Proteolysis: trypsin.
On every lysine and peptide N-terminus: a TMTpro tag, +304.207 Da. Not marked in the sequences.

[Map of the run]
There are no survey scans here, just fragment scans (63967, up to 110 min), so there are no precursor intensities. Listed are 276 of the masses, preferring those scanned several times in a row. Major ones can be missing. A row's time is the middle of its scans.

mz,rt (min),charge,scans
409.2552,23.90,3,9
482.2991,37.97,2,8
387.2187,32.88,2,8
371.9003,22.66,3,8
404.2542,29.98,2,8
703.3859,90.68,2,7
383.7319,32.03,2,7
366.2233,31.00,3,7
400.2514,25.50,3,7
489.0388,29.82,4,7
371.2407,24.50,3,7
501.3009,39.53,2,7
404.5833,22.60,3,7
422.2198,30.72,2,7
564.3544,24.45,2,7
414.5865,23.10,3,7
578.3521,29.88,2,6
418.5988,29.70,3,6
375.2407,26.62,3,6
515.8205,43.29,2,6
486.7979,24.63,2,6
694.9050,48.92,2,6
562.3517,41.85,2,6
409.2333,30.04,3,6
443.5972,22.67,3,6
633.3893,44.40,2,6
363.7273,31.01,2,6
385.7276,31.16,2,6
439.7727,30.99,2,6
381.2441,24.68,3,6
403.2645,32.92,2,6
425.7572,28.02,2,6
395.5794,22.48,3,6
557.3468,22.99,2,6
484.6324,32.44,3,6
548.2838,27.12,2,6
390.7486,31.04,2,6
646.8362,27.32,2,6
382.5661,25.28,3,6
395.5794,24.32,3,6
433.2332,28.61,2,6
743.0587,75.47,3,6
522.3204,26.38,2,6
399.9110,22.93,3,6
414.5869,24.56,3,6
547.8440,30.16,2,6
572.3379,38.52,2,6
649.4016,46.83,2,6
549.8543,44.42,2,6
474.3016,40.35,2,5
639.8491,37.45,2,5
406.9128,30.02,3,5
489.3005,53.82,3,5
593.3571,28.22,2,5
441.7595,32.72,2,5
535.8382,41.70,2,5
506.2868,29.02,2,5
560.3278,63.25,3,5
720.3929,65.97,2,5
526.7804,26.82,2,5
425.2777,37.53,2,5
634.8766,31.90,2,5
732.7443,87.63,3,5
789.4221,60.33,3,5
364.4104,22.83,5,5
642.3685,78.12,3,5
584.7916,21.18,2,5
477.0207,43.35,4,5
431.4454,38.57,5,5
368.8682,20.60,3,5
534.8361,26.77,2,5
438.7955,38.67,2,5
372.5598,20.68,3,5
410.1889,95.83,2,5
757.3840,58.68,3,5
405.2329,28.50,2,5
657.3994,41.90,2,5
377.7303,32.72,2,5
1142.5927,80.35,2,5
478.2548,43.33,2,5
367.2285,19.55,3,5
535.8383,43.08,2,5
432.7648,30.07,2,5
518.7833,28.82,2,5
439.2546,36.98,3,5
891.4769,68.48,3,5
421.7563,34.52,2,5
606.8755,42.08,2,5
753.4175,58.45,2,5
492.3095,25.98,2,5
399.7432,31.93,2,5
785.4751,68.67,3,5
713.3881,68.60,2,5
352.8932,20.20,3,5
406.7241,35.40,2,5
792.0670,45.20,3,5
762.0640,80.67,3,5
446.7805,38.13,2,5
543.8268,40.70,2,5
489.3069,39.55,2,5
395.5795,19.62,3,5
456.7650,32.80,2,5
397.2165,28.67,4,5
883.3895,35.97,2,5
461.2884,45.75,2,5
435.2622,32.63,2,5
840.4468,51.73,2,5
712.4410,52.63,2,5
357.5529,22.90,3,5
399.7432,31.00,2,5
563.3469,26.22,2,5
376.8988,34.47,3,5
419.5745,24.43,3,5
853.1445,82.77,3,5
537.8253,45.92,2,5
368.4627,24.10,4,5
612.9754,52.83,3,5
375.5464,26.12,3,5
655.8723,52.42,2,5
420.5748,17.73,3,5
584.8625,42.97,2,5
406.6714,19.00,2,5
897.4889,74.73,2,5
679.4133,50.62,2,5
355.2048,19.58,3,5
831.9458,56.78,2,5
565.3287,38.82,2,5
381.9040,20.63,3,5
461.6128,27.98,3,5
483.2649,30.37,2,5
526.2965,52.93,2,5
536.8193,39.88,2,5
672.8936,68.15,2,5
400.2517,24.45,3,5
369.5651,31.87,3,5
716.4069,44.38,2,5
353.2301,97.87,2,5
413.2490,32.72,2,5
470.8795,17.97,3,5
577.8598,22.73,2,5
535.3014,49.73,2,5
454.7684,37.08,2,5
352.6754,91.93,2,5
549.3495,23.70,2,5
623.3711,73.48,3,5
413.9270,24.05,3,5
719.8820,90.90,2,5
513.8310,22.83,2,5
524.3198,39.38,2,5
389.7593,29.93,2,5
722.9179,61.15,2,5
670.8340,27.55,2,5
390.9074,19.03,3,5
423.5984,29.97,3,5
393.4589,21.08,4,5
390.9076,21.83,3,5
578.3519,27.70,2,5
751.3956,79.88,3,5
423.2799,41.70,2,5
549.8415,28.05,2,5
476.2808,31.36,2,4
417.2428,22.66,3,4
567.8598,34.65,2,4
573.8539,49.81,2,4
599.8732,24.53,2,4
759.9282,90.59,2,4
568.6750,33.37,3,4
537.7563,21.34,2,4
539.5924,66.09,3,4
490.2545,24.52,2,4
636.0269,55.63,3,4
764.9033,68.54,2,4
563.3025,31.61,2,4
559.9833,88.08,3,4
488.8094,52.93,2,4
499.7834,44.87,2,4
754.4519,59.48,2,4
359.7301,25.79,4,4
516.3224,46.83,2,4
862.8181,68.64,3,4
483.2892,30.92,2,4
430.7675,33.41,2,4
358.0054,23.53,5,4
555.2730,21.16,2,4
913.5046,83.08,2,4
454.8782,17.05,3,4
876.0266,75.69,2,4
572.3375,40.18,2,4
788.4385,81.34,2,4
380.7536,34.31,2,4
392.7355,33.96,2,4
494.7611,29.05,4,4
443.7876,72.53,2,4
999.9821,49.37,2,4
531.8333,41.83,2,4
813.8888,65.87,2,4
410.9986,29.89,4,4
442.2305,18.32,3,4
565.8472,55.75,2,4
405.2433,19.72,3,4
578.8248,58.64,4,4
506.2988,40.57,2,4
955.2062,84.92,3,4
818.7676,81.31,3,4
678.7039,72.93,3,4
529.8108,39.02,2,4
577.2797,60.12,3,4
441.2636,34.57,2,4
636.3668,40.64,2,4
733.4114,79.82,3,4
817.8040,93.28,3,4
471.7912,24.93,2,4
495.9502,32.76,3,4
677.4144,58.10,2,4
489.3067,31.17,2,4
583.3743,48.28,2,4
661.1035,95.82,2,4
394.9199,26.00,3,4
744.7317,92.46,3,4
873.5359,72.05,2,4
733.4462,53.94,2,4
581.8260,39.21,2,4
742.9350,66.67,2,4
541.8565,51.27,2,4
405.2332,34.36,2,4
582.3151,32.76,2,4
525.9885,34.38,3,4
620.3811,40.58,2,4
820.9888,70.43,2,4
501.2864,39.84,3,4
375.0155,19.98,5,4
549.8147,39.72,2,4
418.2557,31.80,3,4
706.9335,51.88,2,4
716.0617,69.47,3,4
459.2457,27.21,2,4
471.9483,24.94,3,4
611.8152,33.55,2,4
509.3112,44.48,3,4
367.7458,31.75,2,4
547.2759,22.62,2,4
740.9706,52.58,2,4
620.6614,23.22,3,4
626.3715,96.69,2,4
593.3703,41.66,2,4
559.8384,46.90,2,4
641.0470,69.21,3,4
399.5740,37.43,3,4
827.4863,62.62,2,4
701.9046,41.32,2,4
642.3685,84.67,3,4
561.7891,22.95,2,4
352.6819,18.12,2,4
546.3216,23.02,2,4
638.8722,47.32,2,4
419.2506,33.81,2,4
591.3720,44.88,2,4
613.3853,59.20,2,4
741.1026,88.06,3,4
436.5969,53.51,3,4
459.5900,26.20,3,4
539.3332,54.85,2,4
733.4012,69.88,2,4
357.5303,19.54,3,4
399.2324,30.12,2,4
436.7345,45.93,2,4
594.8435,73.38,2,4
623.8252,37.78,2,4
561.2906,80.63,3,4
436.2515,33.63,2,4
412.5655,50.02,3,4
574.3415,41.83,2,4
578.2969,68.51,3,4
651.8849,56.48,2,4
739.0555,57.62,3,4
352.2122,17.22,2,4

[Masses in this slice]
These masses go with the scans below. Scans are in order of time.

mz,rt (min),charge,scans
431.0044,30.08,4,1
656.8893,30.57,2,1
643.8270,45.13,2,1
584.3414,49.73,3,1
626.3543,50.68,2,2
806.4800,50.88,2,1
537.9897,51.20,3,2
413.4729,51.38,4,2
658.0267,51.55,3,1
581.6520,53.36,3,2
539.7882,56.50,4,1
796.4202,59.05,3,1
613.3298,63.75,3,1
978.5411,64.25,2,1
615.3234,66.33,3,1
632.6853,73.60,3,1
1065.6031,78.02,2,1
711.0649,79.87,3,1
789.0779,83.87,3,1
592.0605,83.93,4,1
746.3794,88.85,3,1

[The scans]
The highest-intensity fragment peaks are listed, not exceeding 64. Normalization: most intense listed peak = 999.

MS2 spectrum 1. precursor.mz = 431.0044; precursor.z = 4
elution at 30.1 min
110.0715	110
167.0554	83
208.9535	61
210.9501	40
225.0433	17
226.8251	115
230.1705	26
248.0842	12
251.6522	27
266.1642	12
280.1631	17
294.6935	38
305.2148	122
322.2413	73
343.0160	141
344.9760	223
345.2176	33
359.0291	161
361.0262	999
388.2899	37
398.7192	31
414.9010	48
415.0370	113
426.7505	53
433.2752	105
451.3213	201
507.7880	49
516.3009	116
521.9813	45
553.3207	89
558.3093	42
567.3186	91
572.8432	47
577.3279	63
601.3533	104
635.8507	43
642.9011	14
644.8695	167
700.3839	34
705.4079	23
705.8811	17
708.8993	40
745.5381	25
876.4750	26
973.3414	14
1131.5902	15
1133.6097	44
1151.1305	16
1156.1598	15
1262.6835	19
What each peak is: y1 = 451.3213; y2^2 = 294.6935; y3^2 = 345.2176; y6^2 = 516.3009; y7^2 = 572.8432; y8^2 = 601.3533; y9^2 = 644.8695; b1 = 433.2752; b3 = 577.3279; b8^2 = 567.3186; b9^2 = 635.8507; b7-H2O^2 = 507.7880; b8-H2O^2 = 558.3093; prec-NH3^4 = 426.7505; imm. H = 110.0715; whole tag = 305.2148
Candidate sequences: {"QSGIGRETHK": "confident"}

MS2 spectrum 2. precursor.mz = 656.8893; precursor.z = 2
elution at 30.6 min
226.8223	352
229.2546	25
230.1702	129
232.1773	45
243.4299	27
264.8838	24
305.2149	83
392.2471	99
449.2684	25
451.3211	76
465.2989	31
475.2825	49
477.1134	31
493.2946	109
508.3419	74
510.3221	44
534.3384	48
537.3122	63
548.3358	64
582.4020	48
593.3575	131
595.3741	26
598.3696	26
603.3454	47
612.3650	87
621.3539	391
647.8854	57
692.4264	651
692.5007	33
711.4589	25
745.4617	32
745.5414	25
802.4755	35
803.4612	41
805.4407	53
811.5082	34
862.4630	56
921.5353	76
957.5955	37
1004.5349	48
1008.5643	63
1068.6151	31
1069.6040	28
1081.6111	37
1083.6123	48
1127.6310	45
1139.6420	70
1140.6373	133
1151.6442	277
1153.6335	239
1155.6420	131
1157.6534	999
What each peak is: y1 = 451.3211; y2 = 508.3419; y3 = 595.3741; y4 = 692.4264; y6 = 921.5353; b1 = 392.2471; b2 = 493.2946; b3 = 621.3539; b5 = 805.4407; b6 = 862.4630; y5-H2O = 802.4755; y5-NH3 = 803.4612; b2-H2O = 475.2825; b3-H2O = 603.3454; a2 = 465.2989; a3 = 593.3575; prec-H2O^2 = 647.8854; whole tag = 305.2149
Candidate sequences: {"STQPSGK": "confident"}

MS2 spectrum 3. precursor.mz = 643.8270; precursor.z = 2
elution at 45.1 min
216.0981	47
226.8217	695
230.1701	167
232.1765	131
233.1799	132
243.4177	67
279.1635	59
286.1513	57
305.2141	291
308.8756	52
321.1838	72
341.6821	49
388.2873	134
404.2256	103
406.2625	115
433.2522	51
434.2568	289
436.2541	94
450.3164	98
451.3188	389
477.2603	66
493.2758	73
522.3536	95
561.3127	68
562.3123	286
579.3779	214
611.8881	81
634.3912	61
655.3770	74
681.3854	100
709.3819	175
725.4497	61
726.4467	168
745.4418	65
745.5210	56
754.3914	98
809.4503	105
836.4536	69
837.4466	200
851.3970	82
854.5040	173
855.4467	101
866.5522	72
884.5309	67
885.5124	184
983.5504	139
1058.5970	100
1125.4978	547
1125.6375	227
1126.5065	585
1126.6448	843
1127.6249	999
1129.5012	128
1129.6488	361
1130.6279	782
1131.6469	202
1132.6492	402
What each peak is: y3 = 404.2256; y7 = 851.3970; b1 = 436.2541; b2 = 493.2758; b4 = 754.3914; y2-NH3 = 286.1513; whole tag = 305.2141
Candidate sequences: {"MGFNETQR": "possible"}

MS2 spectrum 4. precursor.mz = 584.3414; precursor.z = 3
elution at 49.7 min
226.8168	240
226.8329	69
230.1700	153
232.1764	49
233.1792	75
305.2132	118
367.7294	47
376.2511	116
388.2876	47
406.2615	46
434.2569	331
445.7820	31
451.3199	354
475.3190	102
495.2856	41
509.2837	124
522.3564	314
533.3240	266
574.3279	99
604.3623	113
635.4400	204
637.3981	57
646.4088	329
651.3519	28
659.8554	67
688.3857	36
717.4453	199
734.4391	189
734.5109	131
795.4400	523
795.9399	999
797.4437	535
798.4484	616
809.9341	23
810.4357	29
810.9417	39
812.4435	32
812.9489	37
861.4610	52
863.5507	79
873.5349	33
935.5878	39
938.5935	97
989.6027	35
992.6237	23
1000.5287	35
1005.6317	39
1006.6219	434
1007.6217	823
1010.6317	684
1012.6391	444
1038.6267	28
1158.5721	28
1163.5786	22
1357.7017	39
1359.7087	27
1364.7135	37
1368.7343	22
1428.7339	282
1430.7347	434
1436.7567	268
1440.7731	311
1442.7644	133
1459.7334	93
What each peak is: y1 = 451.3199; y2 = 637.3981; y3^2 = 367.7294; y4^2 = 445.7820; y6^2 = 574.3279; y8^2 = 688.3857; b1 = 376.2511; b2 = 475.3190; b3 = 604.3623; b5 = 861.4610; b6^2 = 509.2837; b6-NH3 = 1000.5287; whole tag = 305.2132
Candidate sequences: {"AVEQERPWK": "probable"}

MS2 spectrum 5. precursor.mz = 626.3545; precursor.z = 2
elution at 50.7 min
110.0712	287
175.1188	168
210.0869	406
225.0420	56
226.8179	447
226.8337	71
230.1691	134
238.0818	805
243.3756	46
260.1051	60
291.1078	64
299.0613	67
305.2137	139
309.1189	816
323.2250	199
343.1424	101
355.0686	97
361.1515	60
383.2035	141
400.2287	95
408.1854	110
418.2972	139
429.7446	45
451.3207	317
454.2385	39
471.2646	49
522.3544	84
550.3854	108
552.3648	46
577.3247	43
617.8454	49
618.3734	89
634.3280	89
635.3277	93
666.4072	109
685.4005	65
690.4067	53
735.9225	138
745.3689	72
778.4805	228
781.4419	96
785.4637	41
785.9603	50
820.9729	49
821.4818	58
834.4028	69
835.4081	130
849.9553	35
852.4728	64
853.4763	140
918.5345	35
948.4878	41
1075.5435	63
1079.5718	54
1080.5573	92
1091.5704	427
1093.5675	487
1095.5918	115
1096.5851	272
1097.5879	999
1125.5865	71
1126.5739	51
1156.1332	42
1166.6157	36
What each peak is: y1 = 175.1188; y4 = 400.2287; y5 = 471.2646; y6 = 634.3280; y8 = 834.4028; b1 = 418.2972; b3 = 618.3734; b4 = 781.4419; b5 = 852.4728; y4-NH3 = 383.2035; y5-NH3 = 454.2385; y7-H2O = 745.3689; prec-NH3^2 = 617.8454; whole tag = 305.2137
Candidate sequences: {"IAEYAPGAR": "probable"}

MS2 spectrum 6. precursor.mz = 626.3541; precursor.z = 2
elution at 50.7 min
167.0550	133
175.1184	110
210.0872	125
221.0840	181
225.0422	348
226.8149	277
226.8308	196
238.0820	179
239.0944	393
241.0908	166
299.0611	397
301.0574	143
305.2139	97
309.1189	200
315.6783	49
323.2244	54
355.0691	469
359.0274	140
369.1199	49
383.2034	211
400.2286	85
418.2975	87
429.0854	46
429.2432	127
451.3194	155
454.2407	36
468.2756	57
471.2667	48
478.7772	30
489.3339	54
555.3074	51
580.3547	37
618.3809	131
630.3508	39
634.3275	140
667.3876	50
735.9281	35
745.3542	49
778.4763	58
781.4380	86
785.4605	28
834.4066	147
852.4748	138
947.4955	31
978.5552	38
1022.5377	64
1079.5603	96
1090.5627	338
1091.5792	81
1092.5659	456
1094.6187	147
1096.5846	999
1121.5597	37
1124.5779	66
The same precursor as scan 5 and at about the same time. The peaks in common include scan 5's b3, b4, b5, y1, y4, y5, y6 and y8.
What each peak is: y1 = 175.1184; y4 = 400.2286; y5 = 471.2667; y6 = 634.3275; y8 = 834.4066; b1 = 418.2975; b2 = 489.3339; b3 = 618.3809; b4 = 781.4380; b5 = 852.4748; y4-NH3 = 383.2034; y5-NH3 = 454.2407; y7-H2O = 745.3542; whole tag = 305.2139
Candidate sequences: {"IAEYAPGAR": "confident"}

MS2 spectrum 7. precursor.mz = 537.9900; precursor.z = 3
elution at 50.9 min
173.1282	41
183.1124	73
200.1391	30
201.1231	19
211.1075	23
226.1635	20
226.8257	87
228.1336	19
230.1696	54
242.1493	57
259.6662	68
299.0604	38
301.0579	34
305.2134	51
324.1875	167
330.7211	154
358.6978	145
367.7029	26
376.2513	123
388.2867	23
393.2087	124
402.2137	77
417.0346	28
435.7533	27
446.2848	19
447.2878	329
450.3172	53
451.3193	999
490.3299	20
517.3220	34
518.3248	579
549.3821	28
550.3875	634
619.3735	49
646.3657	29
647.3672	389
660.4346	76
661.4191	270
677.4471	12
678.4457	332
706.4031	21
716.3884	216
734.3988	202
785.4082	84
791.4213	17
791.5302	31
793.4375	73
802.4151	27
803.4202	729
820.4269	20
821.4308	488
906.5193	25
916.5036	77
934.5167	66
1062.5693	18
What each peak is: y1 = 451.3193; y1^2 = 226.1635; y2 = 550.3875; y3 = 678.4457; y4 = 791.5302; b1 = 376.2513; b2 = 447.2878; b3 = 518.3248; b4 = 647.3672; b5 = 734.3988; b6 = 821.4308; b7 = 934.5167; b8 = 1062.5693; y3-H2O = 660.4346; y3-NH3 = 661.4191; b5-H2O = 716.3884; b6-H2O = 803.4202; b7-H2O = 916.5036; a3 = 490.3299; a4 = 619.3735; a5 = 706.4031; a6 = 793.4375; a7 = 906.5193; int SI-CO = 173.1282; int SI-H2O = 183.1124; int QV-CO = 200.1391; int SI = 201.1231; int QV = 228.1336; int IQ = 242.1493; whole tag = 305.2134
Candidate sequences: {"AAAESSIQVK": "confident"}

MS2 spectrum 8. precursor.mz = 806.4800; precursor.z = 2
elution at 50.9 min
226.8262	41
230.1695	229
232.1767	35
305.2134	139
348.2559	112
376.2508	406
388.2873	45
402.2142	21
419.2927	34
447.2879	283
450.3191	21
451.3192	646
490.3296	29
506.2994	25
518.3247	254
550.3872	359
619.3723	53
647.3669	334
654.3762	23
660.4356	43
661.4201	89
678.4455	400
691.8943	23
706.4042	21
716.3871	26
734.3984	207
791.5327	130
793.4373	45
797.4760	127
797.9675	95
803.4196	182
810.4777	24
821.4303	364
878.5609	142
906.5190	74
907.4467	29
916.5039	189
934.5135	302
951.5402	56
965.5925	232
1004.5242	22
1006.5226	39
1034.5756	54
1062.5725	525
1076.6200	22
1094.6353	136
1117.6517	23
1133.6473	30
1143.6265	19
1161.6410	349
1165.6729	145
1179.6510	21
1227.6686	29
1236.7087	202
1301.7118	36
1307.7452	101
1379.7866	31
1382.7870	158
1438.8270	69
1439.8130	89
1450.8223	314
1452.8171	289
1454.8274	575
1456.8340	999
Same neutral mass as scan 7, at another charge and at about the same time. The peaks in common include that scan's b5, b6, b7, b8, y1, y2, y3 and y4.
What each peak is: y1 = 451.3192; y2 = 550.3872; y3 = 678.4455; y4 = 791.5327; y5 = 878.5609; y6 = 965.5925; y7 = 1094.6353; y8 = 1165.6729; y9 = 1236.7087; b1 = 376.2508; b2 = 447.2879; b3 = 518.3247; b4 = 647.3669; b5 = 734.3984; b6 = 821.4303; b7 = 934.5135; b8 = 1062.5725; b9 = 1161.6410; y3-H2O = 660.4356; y3-NH3 = 661.4201; y7-H2O = 1076.6200; b5-H2O = 716.3871; b6-H2O = 803.4196; b7-H2O = 916.5039; b9-H2O = 1143.6265; a1 = 348.2559; a2 = 419.2927; a3 = 490.3296; a4 = 619.3723; a5 = 706.4042; a6 = 793.4373; a7 = 906.5190; a8 = 1034.5756; a9 = 1133.6473; prec-H2O^2 = 797.4760; prec-NH3^2 = 797.9675; whole tag = 305.2134
Candidate sequences: {"AAAESSIQVK": "confident"}

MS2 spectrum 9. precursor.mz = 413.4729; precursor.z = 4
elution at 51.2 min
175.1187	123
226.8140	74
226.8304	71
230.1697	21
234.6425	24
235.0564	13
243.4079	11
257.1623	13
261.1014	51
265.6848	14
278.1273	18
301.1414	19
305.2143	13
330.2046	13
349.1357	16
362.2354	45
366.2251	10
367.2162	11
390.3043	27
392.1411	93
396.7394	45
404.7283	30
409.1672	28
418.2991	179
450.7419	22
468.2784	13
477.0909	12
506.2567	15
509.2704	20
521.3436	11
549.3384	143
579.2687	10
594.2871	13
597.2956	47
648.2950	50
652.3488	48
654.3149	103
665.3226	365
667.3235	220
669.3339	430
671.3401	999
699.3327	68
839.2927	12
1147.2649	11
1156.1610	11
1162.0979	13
What each peak is: y1 = 175.1187; y3 = 468.2784; y3^2 = 234.6425; y7^2 = 450.7419; b1 = 362.2354; b2 = 509.2704; y8-H2O^2 = 506.2567; whole tag = 305.2143
Candidate sequences: {"GM(+15.99)LEAFVDHRR": "probable"}

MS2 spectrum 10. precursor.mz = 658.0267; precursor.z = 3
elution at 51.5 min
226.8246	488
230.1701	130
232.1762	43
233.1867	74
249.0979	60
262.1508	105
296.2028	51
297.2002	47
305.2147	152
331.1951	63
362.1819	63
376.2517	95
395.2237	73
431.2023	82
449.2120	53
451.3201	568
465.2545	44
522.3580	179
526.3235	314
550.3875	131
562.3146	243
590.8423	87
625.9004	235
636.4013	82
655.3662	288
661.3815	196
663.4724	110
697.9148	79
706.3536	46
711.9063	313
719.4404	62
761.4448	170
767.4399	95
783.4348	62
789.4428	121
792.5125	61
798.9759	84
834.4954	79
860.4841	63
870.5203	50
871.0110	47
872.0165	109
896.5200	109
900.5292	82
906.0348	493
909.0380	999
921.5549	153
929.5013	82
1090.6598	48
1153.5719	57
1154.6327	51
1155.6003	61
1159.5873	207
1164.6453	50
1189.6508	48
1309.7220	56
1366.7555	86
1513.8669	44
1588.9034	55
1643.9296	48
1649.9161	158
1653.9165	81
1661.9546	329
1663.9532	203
What each peak is: y1 = 451.3201; y2 = 522.3580; y4 = 783.4348; b2 = 562.3146; b3 = 661.3815; b4 = 789.4428; b5 = 860.4841; b8 = 1189.6508; y4-CH4SO = 719.4404; b6-H2O = 929.5013; a4 = 761.4448; whole tag = 305.2147
Candidate sequences: {"EQVQASLENM(+15.99)AK": "confident"}

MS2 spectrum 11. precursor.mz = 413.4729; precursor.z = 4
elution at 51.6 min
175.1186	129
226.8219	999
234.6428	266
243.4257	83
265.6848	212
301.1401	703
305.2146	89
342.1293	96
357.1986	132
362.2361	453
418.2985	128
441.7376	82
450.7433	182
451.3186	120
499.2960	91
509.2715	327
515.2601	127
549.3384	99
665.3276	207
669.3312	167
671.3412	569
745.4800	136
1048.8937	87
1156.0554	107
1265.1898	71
Same precursor as scan 9 and at about the same time. The peaks in common include scan 9's b1, b2, y1, y3^2 and y7^2.
What each peak is: y1 = 175.1186; y3^2 = 234.6428; y7^2 = 450.7433; y8^2 = 515.2601; b1 = 362.2361; b2 = 509.2715; y7-H2O^2 = 441.7376; whole tag = 305.2146
Candidate sequences: {"GM(+15.99)LEAFVDHRR": "confident"}

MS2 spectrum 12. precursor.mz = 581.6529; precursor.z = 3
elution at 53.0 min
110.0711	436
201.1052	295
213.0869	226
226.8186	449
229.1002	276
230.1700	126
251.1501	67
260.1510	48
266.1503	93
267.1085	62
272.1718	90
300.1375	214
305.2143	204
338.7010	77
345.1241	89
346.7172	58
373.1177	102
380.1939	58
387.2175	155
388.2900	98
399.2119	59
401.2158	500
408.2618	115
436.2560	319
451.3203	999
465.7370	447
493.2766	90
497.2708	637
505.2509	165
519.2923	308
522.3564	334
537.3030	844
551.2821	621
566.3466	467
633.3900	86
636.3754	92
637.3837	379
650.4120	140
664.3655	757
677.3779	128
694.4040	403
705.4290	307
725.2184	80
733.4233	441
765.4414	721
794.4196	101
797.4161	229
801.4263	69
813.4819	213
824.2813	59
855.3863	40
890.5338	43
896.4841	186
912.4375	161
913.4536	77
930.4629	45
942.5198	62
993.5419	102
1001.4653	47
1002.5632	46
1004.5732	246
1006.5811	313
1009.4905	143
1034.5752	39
What each peak is: y1 = 451.3203; y2 = 522.3564; y3 = 650.4120; y4 = 813.4819; y5 = 942.5198; b1 = 436.2560; b2 = 551.2821; b3 = 664.3655; b4 = 801.4263; b4^2 = 401.2158; b5 = 930.4629; b5^2 = 465.7370; y3-NH3 = 633.3900; a1 = 408.2618; a3 = 636.3754; int LHE = 380.1939; imm. H = 110.0711; whole tag = 305.2143
Candidate sequences: {"MN(+0.98)LHEYQAK": "likely", "MN(+0.98)IHEYQAK": "unlikely"}
These differ only by I and L, which have the same mass.

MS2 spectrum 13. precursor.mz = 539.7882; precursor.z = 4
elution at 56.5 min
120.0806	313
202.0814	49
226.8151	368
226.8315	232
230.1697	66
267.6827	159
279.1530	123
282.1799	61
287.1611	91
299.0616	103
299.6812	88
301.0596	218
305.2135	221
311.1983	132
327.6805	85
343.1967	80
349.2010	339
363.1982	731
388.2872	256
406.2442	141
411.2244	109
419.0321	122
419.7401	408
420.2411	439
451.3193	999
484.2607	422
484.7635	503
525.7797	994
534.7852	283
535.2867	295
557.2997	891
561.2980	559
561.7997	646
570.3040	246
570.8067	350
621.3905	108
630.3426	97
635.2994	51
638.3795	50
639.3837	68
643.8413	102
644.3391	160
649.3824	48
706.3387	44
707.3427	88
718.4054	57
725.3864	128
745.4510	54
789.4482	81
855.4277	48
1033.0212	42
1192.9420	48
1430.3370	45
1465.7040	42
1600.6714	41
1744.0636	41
What each peak is: y1 = 451.3193; y2^2 = 299.6812; y3^2 = 343.1967; b1 = 420.2411; b2 = 557.2997; b2^2 = 279.1530; b3^2 = 327.6805; b4 = 725.3864; b4^2 = 363.1982; b5^2 = 419.7401; b6^2 = 484.2607; b7^2 = 534.7852; b8^2 = 570.3040; b9^2 = 643.8413; y2-CH4SO^2 = 267.6827; y3-CH4SO = 621.3905; y3-CH4SO^2 = 311.1983; b7-H2O^2 = 525.7797; b8-H2O^2 = 561.2980; prec-H2O^4 = 535.2867; int NS = 202.0814; int PAI = 282.1799; int PAIE = 411.2244; imm. F = 120.0806; whole tag = 305.2135; b6^2+i = 484.7635; b8-H2O^2+i = 561.7997; b9^2+i = 644.3391
Candidate sequences: {"DHPAIETAFANSM(+15.99)K": "confident"}

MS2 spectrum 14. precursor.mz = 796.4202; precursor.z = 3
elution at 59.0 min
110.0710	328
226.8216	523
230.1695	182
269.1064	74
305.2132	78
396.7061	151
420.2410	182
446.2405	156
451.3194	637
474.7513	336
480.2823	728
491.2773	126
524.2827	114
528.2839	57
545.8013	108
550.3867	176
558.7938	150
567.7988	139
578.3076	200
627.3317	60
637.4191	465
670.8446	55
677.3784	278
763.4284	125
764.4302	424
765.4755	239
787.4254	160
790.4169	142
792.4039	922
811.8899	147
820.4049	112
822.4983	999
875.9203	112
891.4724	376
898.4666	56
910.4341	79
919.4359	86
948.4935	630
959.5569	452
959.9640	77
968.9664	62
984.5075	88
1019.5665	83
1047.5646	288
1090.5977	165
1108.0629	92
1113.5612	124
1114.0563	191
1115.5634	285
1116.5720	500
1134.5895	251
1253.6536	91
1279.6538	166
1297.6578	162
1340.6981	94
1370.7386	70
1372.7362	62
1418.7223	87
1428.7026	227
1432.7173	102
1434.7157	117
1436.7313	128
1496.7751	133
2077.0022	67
What each peak is: y1 = 451.3194; y2 = 550.3867; y3 = 637.4191; y4 = 765.4755; y5 = 822.4983; y6 = 959.5569; y6^2 = 480.2823; y7 = 1090.5977; y7^2 = 545.8013; y8 = 1253.6536; y8^2 = 627.3317; y9 = 1340.6981; y9^2 = 670.8446; y11 = 1496.7751; y16^2 = 984.5075; b1 = 420.2410; b2 = 491.2773; b3 = 578.3076; b4 = 677.3784; b5 = 792.4039; b6 = 891.4724; b7 = 948.4935; b8 = 1047.5646; b9 = 1134.5895; b10 = 1297.6578; b11 = 1428.7026; b13^2 = 811.8899; b14^2 = 875.9203; b15^2 = 919.4359; b16^2 = 968.9664; b9-H2O = 1116.5720; b10-H2O = 1279.6538; b15-H2O^2 = 910.4341; b16-H2O^2 = 959.9640; a8 = 1019.5665; prec-H2O^3 = 790.4169; int MH = 269.1064; imm. H = 110.0710; whole tag = 305.2132
Candidate sequences: {"DASVDVGVSYMHGQSVK": "confident"}

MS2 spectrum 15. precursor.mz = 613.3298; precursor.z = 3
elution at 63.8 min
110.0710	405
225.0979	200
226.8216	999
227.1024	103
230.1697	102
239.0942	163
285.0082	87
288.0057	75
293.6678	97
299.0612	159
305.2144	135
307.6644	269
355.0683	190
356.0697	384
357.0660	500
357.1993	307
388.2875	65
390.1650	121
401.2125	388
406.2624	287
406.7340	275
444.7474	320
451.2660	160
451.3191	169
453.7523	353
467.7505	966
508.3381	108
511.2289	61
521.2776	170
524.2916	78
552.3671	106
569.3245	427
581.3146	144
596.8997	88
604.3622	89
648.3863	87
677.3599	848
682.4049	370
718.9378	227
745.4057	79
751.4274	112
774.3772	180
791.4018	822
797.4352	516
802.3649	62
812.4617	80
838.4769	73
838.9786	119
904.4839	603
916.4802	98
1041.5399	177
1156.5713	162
What each peak is: y3 = 451.2660; y5 = 677.3599; y6 = 791.4018; y7 = 904.4839; y8 = 1041.5399; y8^2 = 521.2776; y9 = 1156.5713; b1 = 406.2624; b2 = 569.3245; b3 = 682.4049; b4 = 797.4352; b5^2 = 467.7505; b6^2 = 524.2916; b7^2 = 581.3146; y6-NH3 = 774.3772; b5-H2O = 916.4802; int PE = 227.1024; int PEY = 390.1650; imm. H = 110.0710; whole tag = 305.2144
Candidate sequences: {"TYLN(+0.98)HLNPEYLR": "confident"}

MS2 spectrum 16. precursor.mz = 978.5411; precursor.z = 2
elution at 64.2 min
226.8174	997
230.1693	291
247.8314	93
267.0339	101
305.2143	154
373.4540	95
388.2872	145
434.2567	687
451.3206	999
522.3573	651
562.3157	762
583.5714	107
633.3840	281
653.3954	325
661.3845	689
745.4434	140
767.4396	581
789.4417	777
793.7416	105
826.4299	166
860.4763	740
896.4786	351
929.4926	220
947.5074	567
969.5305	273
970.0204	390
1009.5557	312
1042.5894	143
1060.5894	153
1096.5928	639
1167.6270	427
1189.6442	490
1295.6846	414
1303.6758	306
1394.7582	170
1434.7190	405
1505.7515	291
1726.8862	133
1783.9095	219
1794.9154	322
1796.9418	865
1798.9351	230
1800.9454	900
Against scan 10, this peptide measures about 15.99 Da lighter. Shared peaks include that scan's b2, b3, b4, b5, b8, y1 and y2. Shifted by that mass: scan 10's y4 to 767.4396.
What each peak is: y1 = 451.3206; y2 = 522.3573; y3 = 653.3954; y4 = 767.4396; y5 = 896.4786; y6 = 1009.5557; y7 = 1096.5928; y8 = 1167.6270; y9 = 1295.6846; y10 = 1394.7582; b1 = 434.2567; b2 = 562.3157; b3 = 661.3845; b4 = 789.4417; b5 = 860.4763; b6 = 947.5074; b7 = 1060.5894; b8 = 1189.6442; b9 = 1303.6758; b10 = 1434.7190; b11 = 1505.7515; b6-H2O = 929.4926; b7-H2O = 1042.5894; a3 = 633.3840; prec-H2O^2 = 969.5305; prec-NH3^2 = 970.0204; whole tag = 305.2143
Candidate sequences: {"EQVQASLENMAK": "confident"}

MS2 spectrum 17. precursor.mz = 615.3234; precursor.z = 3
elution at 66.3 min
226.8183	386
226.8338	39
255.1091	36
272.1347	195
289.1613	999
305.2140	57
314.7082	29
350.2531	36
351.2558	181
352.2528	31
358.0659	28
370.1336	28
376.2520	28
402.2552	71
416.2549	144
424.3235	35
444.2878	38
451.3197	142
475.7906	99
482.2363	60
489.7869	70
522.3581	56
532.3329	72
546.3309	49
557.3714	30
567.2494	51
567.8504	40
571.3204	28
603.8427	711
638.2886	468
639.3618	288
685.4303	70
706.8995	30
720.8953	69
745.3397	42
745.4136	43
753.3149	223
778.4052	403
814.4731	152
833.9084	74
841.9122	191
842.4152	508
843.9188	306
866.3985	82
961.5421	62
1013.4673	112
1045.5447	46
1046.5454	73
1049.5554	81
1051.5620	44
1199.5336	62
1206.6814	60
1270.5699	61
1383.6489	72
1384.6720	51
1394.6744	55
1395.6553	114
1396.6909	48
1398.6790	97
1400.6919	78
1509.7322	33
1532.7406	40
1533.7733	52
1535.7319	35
What each peak is: y2 = 289.1613; y4 = 567.2494; y5 = 638.2886; y6 = 753.3149; y7 = 866.3985; y8 = 1013.4673; y10 = 1199.5336; y11 = 1270.5699; y12 = 1383.6489; b5^2 = 416.2549; b6^2 = 489.7869; b7^2 = 546.3309; b8 = 1206.6814; b8^2 = 603.8427; b9^2 = 639.3618; b10^2 = 720.8953; b11^2 = 778.4052; y2-NH3 = 272.1347; b2-NH3 = 557.3714; b3-NH3^2 = 314.7082; b4-NH3 = 685.4303; b5-NH3 = 814.4731; b6-NH3 = 961.5421; whole tag = 305.2140
Candidate sequences: {"RLAGEFLDAYN(+0.98)NR": "confident"}

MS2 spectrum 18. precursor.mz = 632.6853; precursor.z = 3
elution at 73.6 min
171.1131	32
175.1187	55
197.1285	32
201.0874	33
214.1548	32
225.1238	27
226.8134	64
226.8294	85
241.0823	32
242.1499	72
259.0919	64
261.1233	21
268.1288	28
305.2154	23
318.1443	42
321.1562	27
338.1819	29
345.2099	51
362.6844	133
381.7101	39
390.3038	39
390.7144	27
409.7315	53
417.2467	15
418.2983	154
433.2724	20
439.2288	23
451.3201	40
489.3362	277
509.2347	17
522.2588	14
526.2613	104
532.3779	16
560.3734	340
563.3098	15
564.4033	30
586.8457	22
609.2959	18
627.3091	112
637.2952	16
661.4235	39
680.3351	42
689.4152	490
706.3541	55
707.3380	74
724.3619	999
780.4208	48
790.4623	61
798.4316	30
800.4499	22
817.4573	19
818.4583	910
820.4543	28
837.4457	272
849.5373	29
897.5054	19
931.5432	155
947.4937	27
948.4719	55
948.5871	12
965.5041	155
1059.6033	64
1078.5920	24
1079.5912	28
What each peak is: y1 = 175.1187; y2 = 338.1819; y3 = 439.2288; y4 = 526.2613; y5 = 627.3091; y6 = 724.3619; y6^2 = 362.6844; y7 = 837.4457; y8 = 965.5041; y9 = 1078.5920; b1 = 418.2983; b2 = 489.3362; b3 = 560.3734; b4 = 689.4152; b5 = 818.4583; b6 = 931.5432; b7 = 1059.6033; y2-NH3 = 321.1562; y4-NH3 = 509.2347; y5-H2O = 609.2959; y6-H2O = 706.3541; y6-NH3 = 707.3380; y8-H2O = 947.4937; y8-NH3 = 948.4719; b5-H2O = 800.4499; a1 = 390.3038; a3 = 532.3779; a4 = 661.4235; a5 = 790.4623; int AE = 201.0874; int LQ-CO = 214.1548; int EE-H2O = 241.0823; int LQ = 242.1499; int EE = 259.0919; whole tag = 305.2154; y9+i = 1079.5912
Candidate sequences: {"LAAEELQLPTSTYR": "confident"}

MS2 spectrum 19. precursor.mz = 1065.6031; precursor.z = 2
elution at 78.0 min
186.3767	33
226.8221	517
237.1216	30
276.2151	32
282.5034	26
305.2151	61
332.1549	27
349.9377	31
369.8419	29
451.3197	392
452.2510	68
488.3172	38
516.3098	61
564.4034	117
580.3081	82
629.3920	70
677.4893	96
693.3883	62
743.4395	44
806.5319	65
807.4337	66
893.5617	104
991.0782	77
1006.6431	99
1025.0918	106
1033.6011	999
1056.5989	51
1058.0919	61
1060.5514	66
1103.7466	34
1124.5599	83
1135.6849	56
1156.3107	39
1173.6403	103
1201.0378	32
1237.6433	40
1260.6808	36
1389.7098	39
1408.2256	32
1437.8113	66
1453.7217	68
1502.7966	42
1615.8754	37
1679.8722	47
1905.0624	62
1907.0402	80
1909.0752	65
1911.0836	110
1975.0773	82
What each peak is: y1 = 451.3197; y2 = 564.4034; y3 = 677.4893; y4 = 806.5319; y5 = 893.5617; y6 = 1006.6431; y7 = 1135.6849; y10 = 1437.8113; b1 = 452.2510; b2 = 580.3081; b3 = 693.3883; b4 = 807.4337; b7 = 1124.5599; b8 = 1237.6433; b10 = 1453.7217; b12 = 1679.8722; b2-CH4SO = 516.3098; b3-CH4SO = 629.3920; b4-CH4SO = 743.4395; b8-CH4SO = 1173.6403; b9-CH4SO = 1260.6808; b10-CH4SO = 1389.7098; b11-CH4SO = 1502.7966; b12-CH4SO = 1615.8754; prec-CH4SO^2 = 1033.6011; prec-H2O^2 = 1056.5989; whole tag = 305.2151
Candidate sequences: {"M(+15.99)QLNSTEISELIK": "confident"}

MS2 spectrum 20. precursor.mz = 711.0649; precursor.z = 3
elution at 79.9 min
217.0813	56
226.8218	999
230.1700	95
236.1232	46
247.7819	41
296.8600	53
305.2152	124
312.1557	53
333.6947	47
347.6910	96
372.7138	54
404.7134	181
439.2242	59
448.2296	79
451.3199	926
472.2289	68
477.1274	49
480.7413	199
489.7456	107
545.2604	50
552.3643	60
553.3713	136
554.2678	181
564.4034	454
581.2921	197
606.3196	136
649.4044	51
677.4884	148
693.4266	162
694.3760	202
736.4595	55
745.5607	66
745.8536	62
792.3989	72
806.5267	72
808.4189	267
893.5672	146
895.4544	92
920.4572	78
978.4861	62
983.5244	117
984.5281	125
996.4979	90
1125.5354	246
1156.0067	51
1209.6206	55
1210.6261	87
Relative to scan 19, the neutral mass is about 0.98 Da heavier. The peaks in common include that scan's y1, y2, y3, y4 and y5. Moved by the same mass: that scan's b2 to 581.2921, b3 to 694.3760, b4 to 808.4189, b7 to 1125.5354.
What each peak is: y1 = 451.3199; y2 = 564.4034; y3 = 677.4884; y4 = 806.5267; y5 = 893.5672; b2 = 581.2921; b3 = 694.3760; b4 = 808.4189; b5 = 895.4544; b6 = 996.4979; b7 = 1125.5354; b6-H2O = 978.4861; int SE = 217.0813; whole tag = 305.2152
Candidate sequences: {"M(+15.99)Q(+0.98)LNSTEISELIK": "confident"}

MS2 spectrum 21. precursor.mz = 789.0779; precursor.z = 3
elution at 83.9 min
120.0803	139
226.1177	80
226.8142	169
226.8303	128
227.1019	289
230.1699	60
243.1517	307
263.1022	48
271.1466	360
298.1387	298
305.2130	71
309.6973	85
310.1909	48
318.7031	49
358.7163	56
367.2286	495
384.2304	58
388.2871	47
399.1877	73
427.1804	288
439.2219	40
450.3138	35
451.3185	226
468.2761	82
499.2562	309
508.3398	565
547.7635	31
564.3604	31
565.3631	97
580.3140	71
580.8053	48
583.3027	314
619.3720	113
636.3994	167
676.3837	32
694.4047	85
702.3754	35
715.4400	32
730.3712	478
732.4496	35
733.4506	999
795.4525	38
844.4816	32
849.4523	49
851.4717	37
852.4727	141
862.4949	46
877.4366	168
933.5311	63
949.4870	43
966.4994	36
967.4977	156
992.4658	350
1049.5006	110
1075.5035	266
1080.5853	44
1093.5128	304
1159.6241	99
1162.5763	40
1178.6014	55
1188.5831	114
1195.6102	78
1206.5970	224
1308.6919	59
What each peak is: y1 = 451.3185; y2 = 508.3398; y3 = 636.3994; y3^2 = 318.7031; y4 = 733.4506; y4^2 = 367.2286; y5 = 862.4949; y6 = 933.5311; y8 = 1159.6241; y8^2 = 580.3140; b1 = 468.2761; b2 = 583.3027; b3 = 730.3712; b4 = 877.4366; b5 = 992.4658; b6 = 1093.5128; b7 = 1206.5970; y3-NH3 = 619.3720; y3-NH3^2 = 310.1909; y4-H2O = 715.4400; y4-NH3^2 = 358.7163; y5-H2O = 844.4816; b6-H2O = 1075.5035; b7-H2O = 1188.5831; a3 = 702.3754; a7 = 1178.6014; int PQ = 226.1177; int PE = 227.1019; int DF = 263.1022; int PEA = 298.1387; int PEAE = 427.1804; imm. F = 120.0803; whole tag = 305.2130
Candidate sequences: {"YDFFDTLPEAEPQGK": "confident"}

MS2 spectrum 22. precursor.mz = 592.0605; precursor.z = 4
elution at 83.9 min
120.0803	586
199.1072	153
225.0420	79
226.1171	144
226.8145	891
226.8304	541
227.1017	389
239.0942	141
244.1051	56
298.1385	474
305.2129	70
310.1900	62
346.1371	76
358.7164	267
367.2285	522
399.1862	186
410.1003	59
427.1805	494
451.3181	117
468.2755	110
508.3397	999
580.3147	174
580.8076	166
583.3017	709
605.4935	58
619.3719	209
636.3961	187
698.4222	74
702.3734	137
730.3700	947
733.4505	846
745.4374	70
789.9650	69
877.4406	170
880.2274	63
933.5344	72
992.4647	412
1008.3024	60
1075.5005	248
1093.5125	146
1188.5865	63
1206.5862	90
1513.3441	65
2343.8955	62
The same neutral mass as scan 21, in a different charge state and at about the same time. The peaks in common include scan 21's b7, y1, y2, y3, y4, y4^2, y6 and y8^2.
What each peak is: y1 = 451.3181; y2 = 508.3397; y3 = 636.3961; y4 = 733.4505; y4^2 = 367.2285; y6 = 933.5344; y8^2 = 580.3147; b1 = 468.2755; b2 = 583.3017; b3 = 730.3700; b4 = 877.4406; b5 = 992.4647; b6 = 1093.5125; b7 = 1206.5862; y3-NH3 = 619.3719; y3-NH3^2 = 310.1900; y4-NH3^2 = 358.7164; b6-H2O = 1075.5005; b7-H2O = 1188.5865; a3 = 702.3734; int PE-CO = 199.1072; int PQ = 226.1171; int PE = 227.1017; int PEA = 298.1385; int PEAE = 427.1805; imm. F = 120.0803; whole tag = 305.2129
Candidate sequences: {"YDFFDTLPEAEPQGK": "confident"}

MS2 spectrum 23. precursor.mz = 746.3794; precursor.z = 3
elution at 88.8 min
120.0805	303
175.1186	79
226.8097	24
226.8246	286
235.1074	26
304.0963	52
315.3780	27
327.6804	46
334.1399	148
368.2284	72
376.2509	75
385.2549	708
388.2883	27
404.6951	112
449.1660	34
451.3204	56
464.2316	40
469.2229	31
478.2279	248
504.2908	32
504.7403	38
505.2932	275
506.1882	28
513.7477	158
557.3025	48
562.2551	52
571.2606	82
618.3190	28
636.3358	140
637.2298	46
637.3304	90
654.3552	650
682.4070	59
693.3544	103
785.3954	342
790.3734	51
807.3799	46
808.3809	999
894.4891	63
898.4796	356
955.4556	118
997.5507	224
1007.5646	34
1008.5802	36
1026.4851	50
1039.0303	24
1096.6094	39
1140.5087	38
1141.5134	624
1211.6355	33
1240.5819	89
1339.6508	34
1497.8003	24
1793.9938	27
What each peak is: y1 = 175.1186; y3 = 385.2549; y5 = 557.3025; y6 = 654.3552; y6^2 = 327.6804; y7 = 785.3954; y8 = 898.4796; y9 = 997.5507; y10 = 1096.6094; y11 = 1211.6355; b1 = 376.2509; b2 = 505.2932; b3 = 636.3358; b4 = 693.3544; b5 = 808.3809; b6 = 955.4556; b7 = 1026.4851; b8 = 1141.5134; b9 = 1240.5819; b10 = 1339.6508; y3-NH3 = 368.2284; y6-NH3 = 637.3304; b3-H2O = 618.3190; b5-H2O = 790.3734; int MGD = 304.0963; int DFA = 334.1399; int DFAD = 449.1660; imm. F = 120.0805
Candidate sequences: {"AEMGDFADVVLMPGDPLR": "confident"}

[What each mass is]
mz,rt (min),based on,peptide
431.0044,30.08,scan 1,QSGIGRETHK
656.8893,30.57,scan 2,STQPSGK
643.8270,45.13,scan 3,MGFNETQR (uncertain)
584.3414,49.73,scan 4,AVEQERPWK
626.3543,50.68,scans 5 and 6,IAEYAPGAR
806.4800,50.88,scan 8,AAAESSIQVK
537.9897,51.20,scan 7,AAAESSIQVK
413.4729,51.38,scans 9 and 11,GM(+15.99)LEAFVDHRR
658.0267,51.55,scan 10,EQVQASLENM(+15.99)AK
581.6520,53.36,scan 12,MN(+0.98)LHEYQAK (I or L uncertain)
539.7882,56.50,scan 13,DHPAIETAFANSM(+15.99)K
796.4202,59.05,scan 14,DASVDVGVSYMHGQSVK
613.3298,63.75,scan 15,TYLN(+0.98)HLNPEYLR
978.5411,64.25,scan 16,EQVQASLENMAK
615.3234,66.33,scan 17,RLAGEFLDAYN(+0.98)NR
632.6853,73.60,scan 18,LAAEELQLPTSTYR
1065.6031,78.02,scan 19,M(+15.99)QLNSTEISELIK
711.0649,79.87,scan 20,M(+15.99)Q(+0.98)LNSTEISELIK
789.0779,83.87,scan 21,YDFFDTLPEAEPQGK
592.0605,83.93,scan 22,YDFFDTLPEAEPQGK
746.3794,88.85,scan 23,AEMGDFADVVLMPGDPLR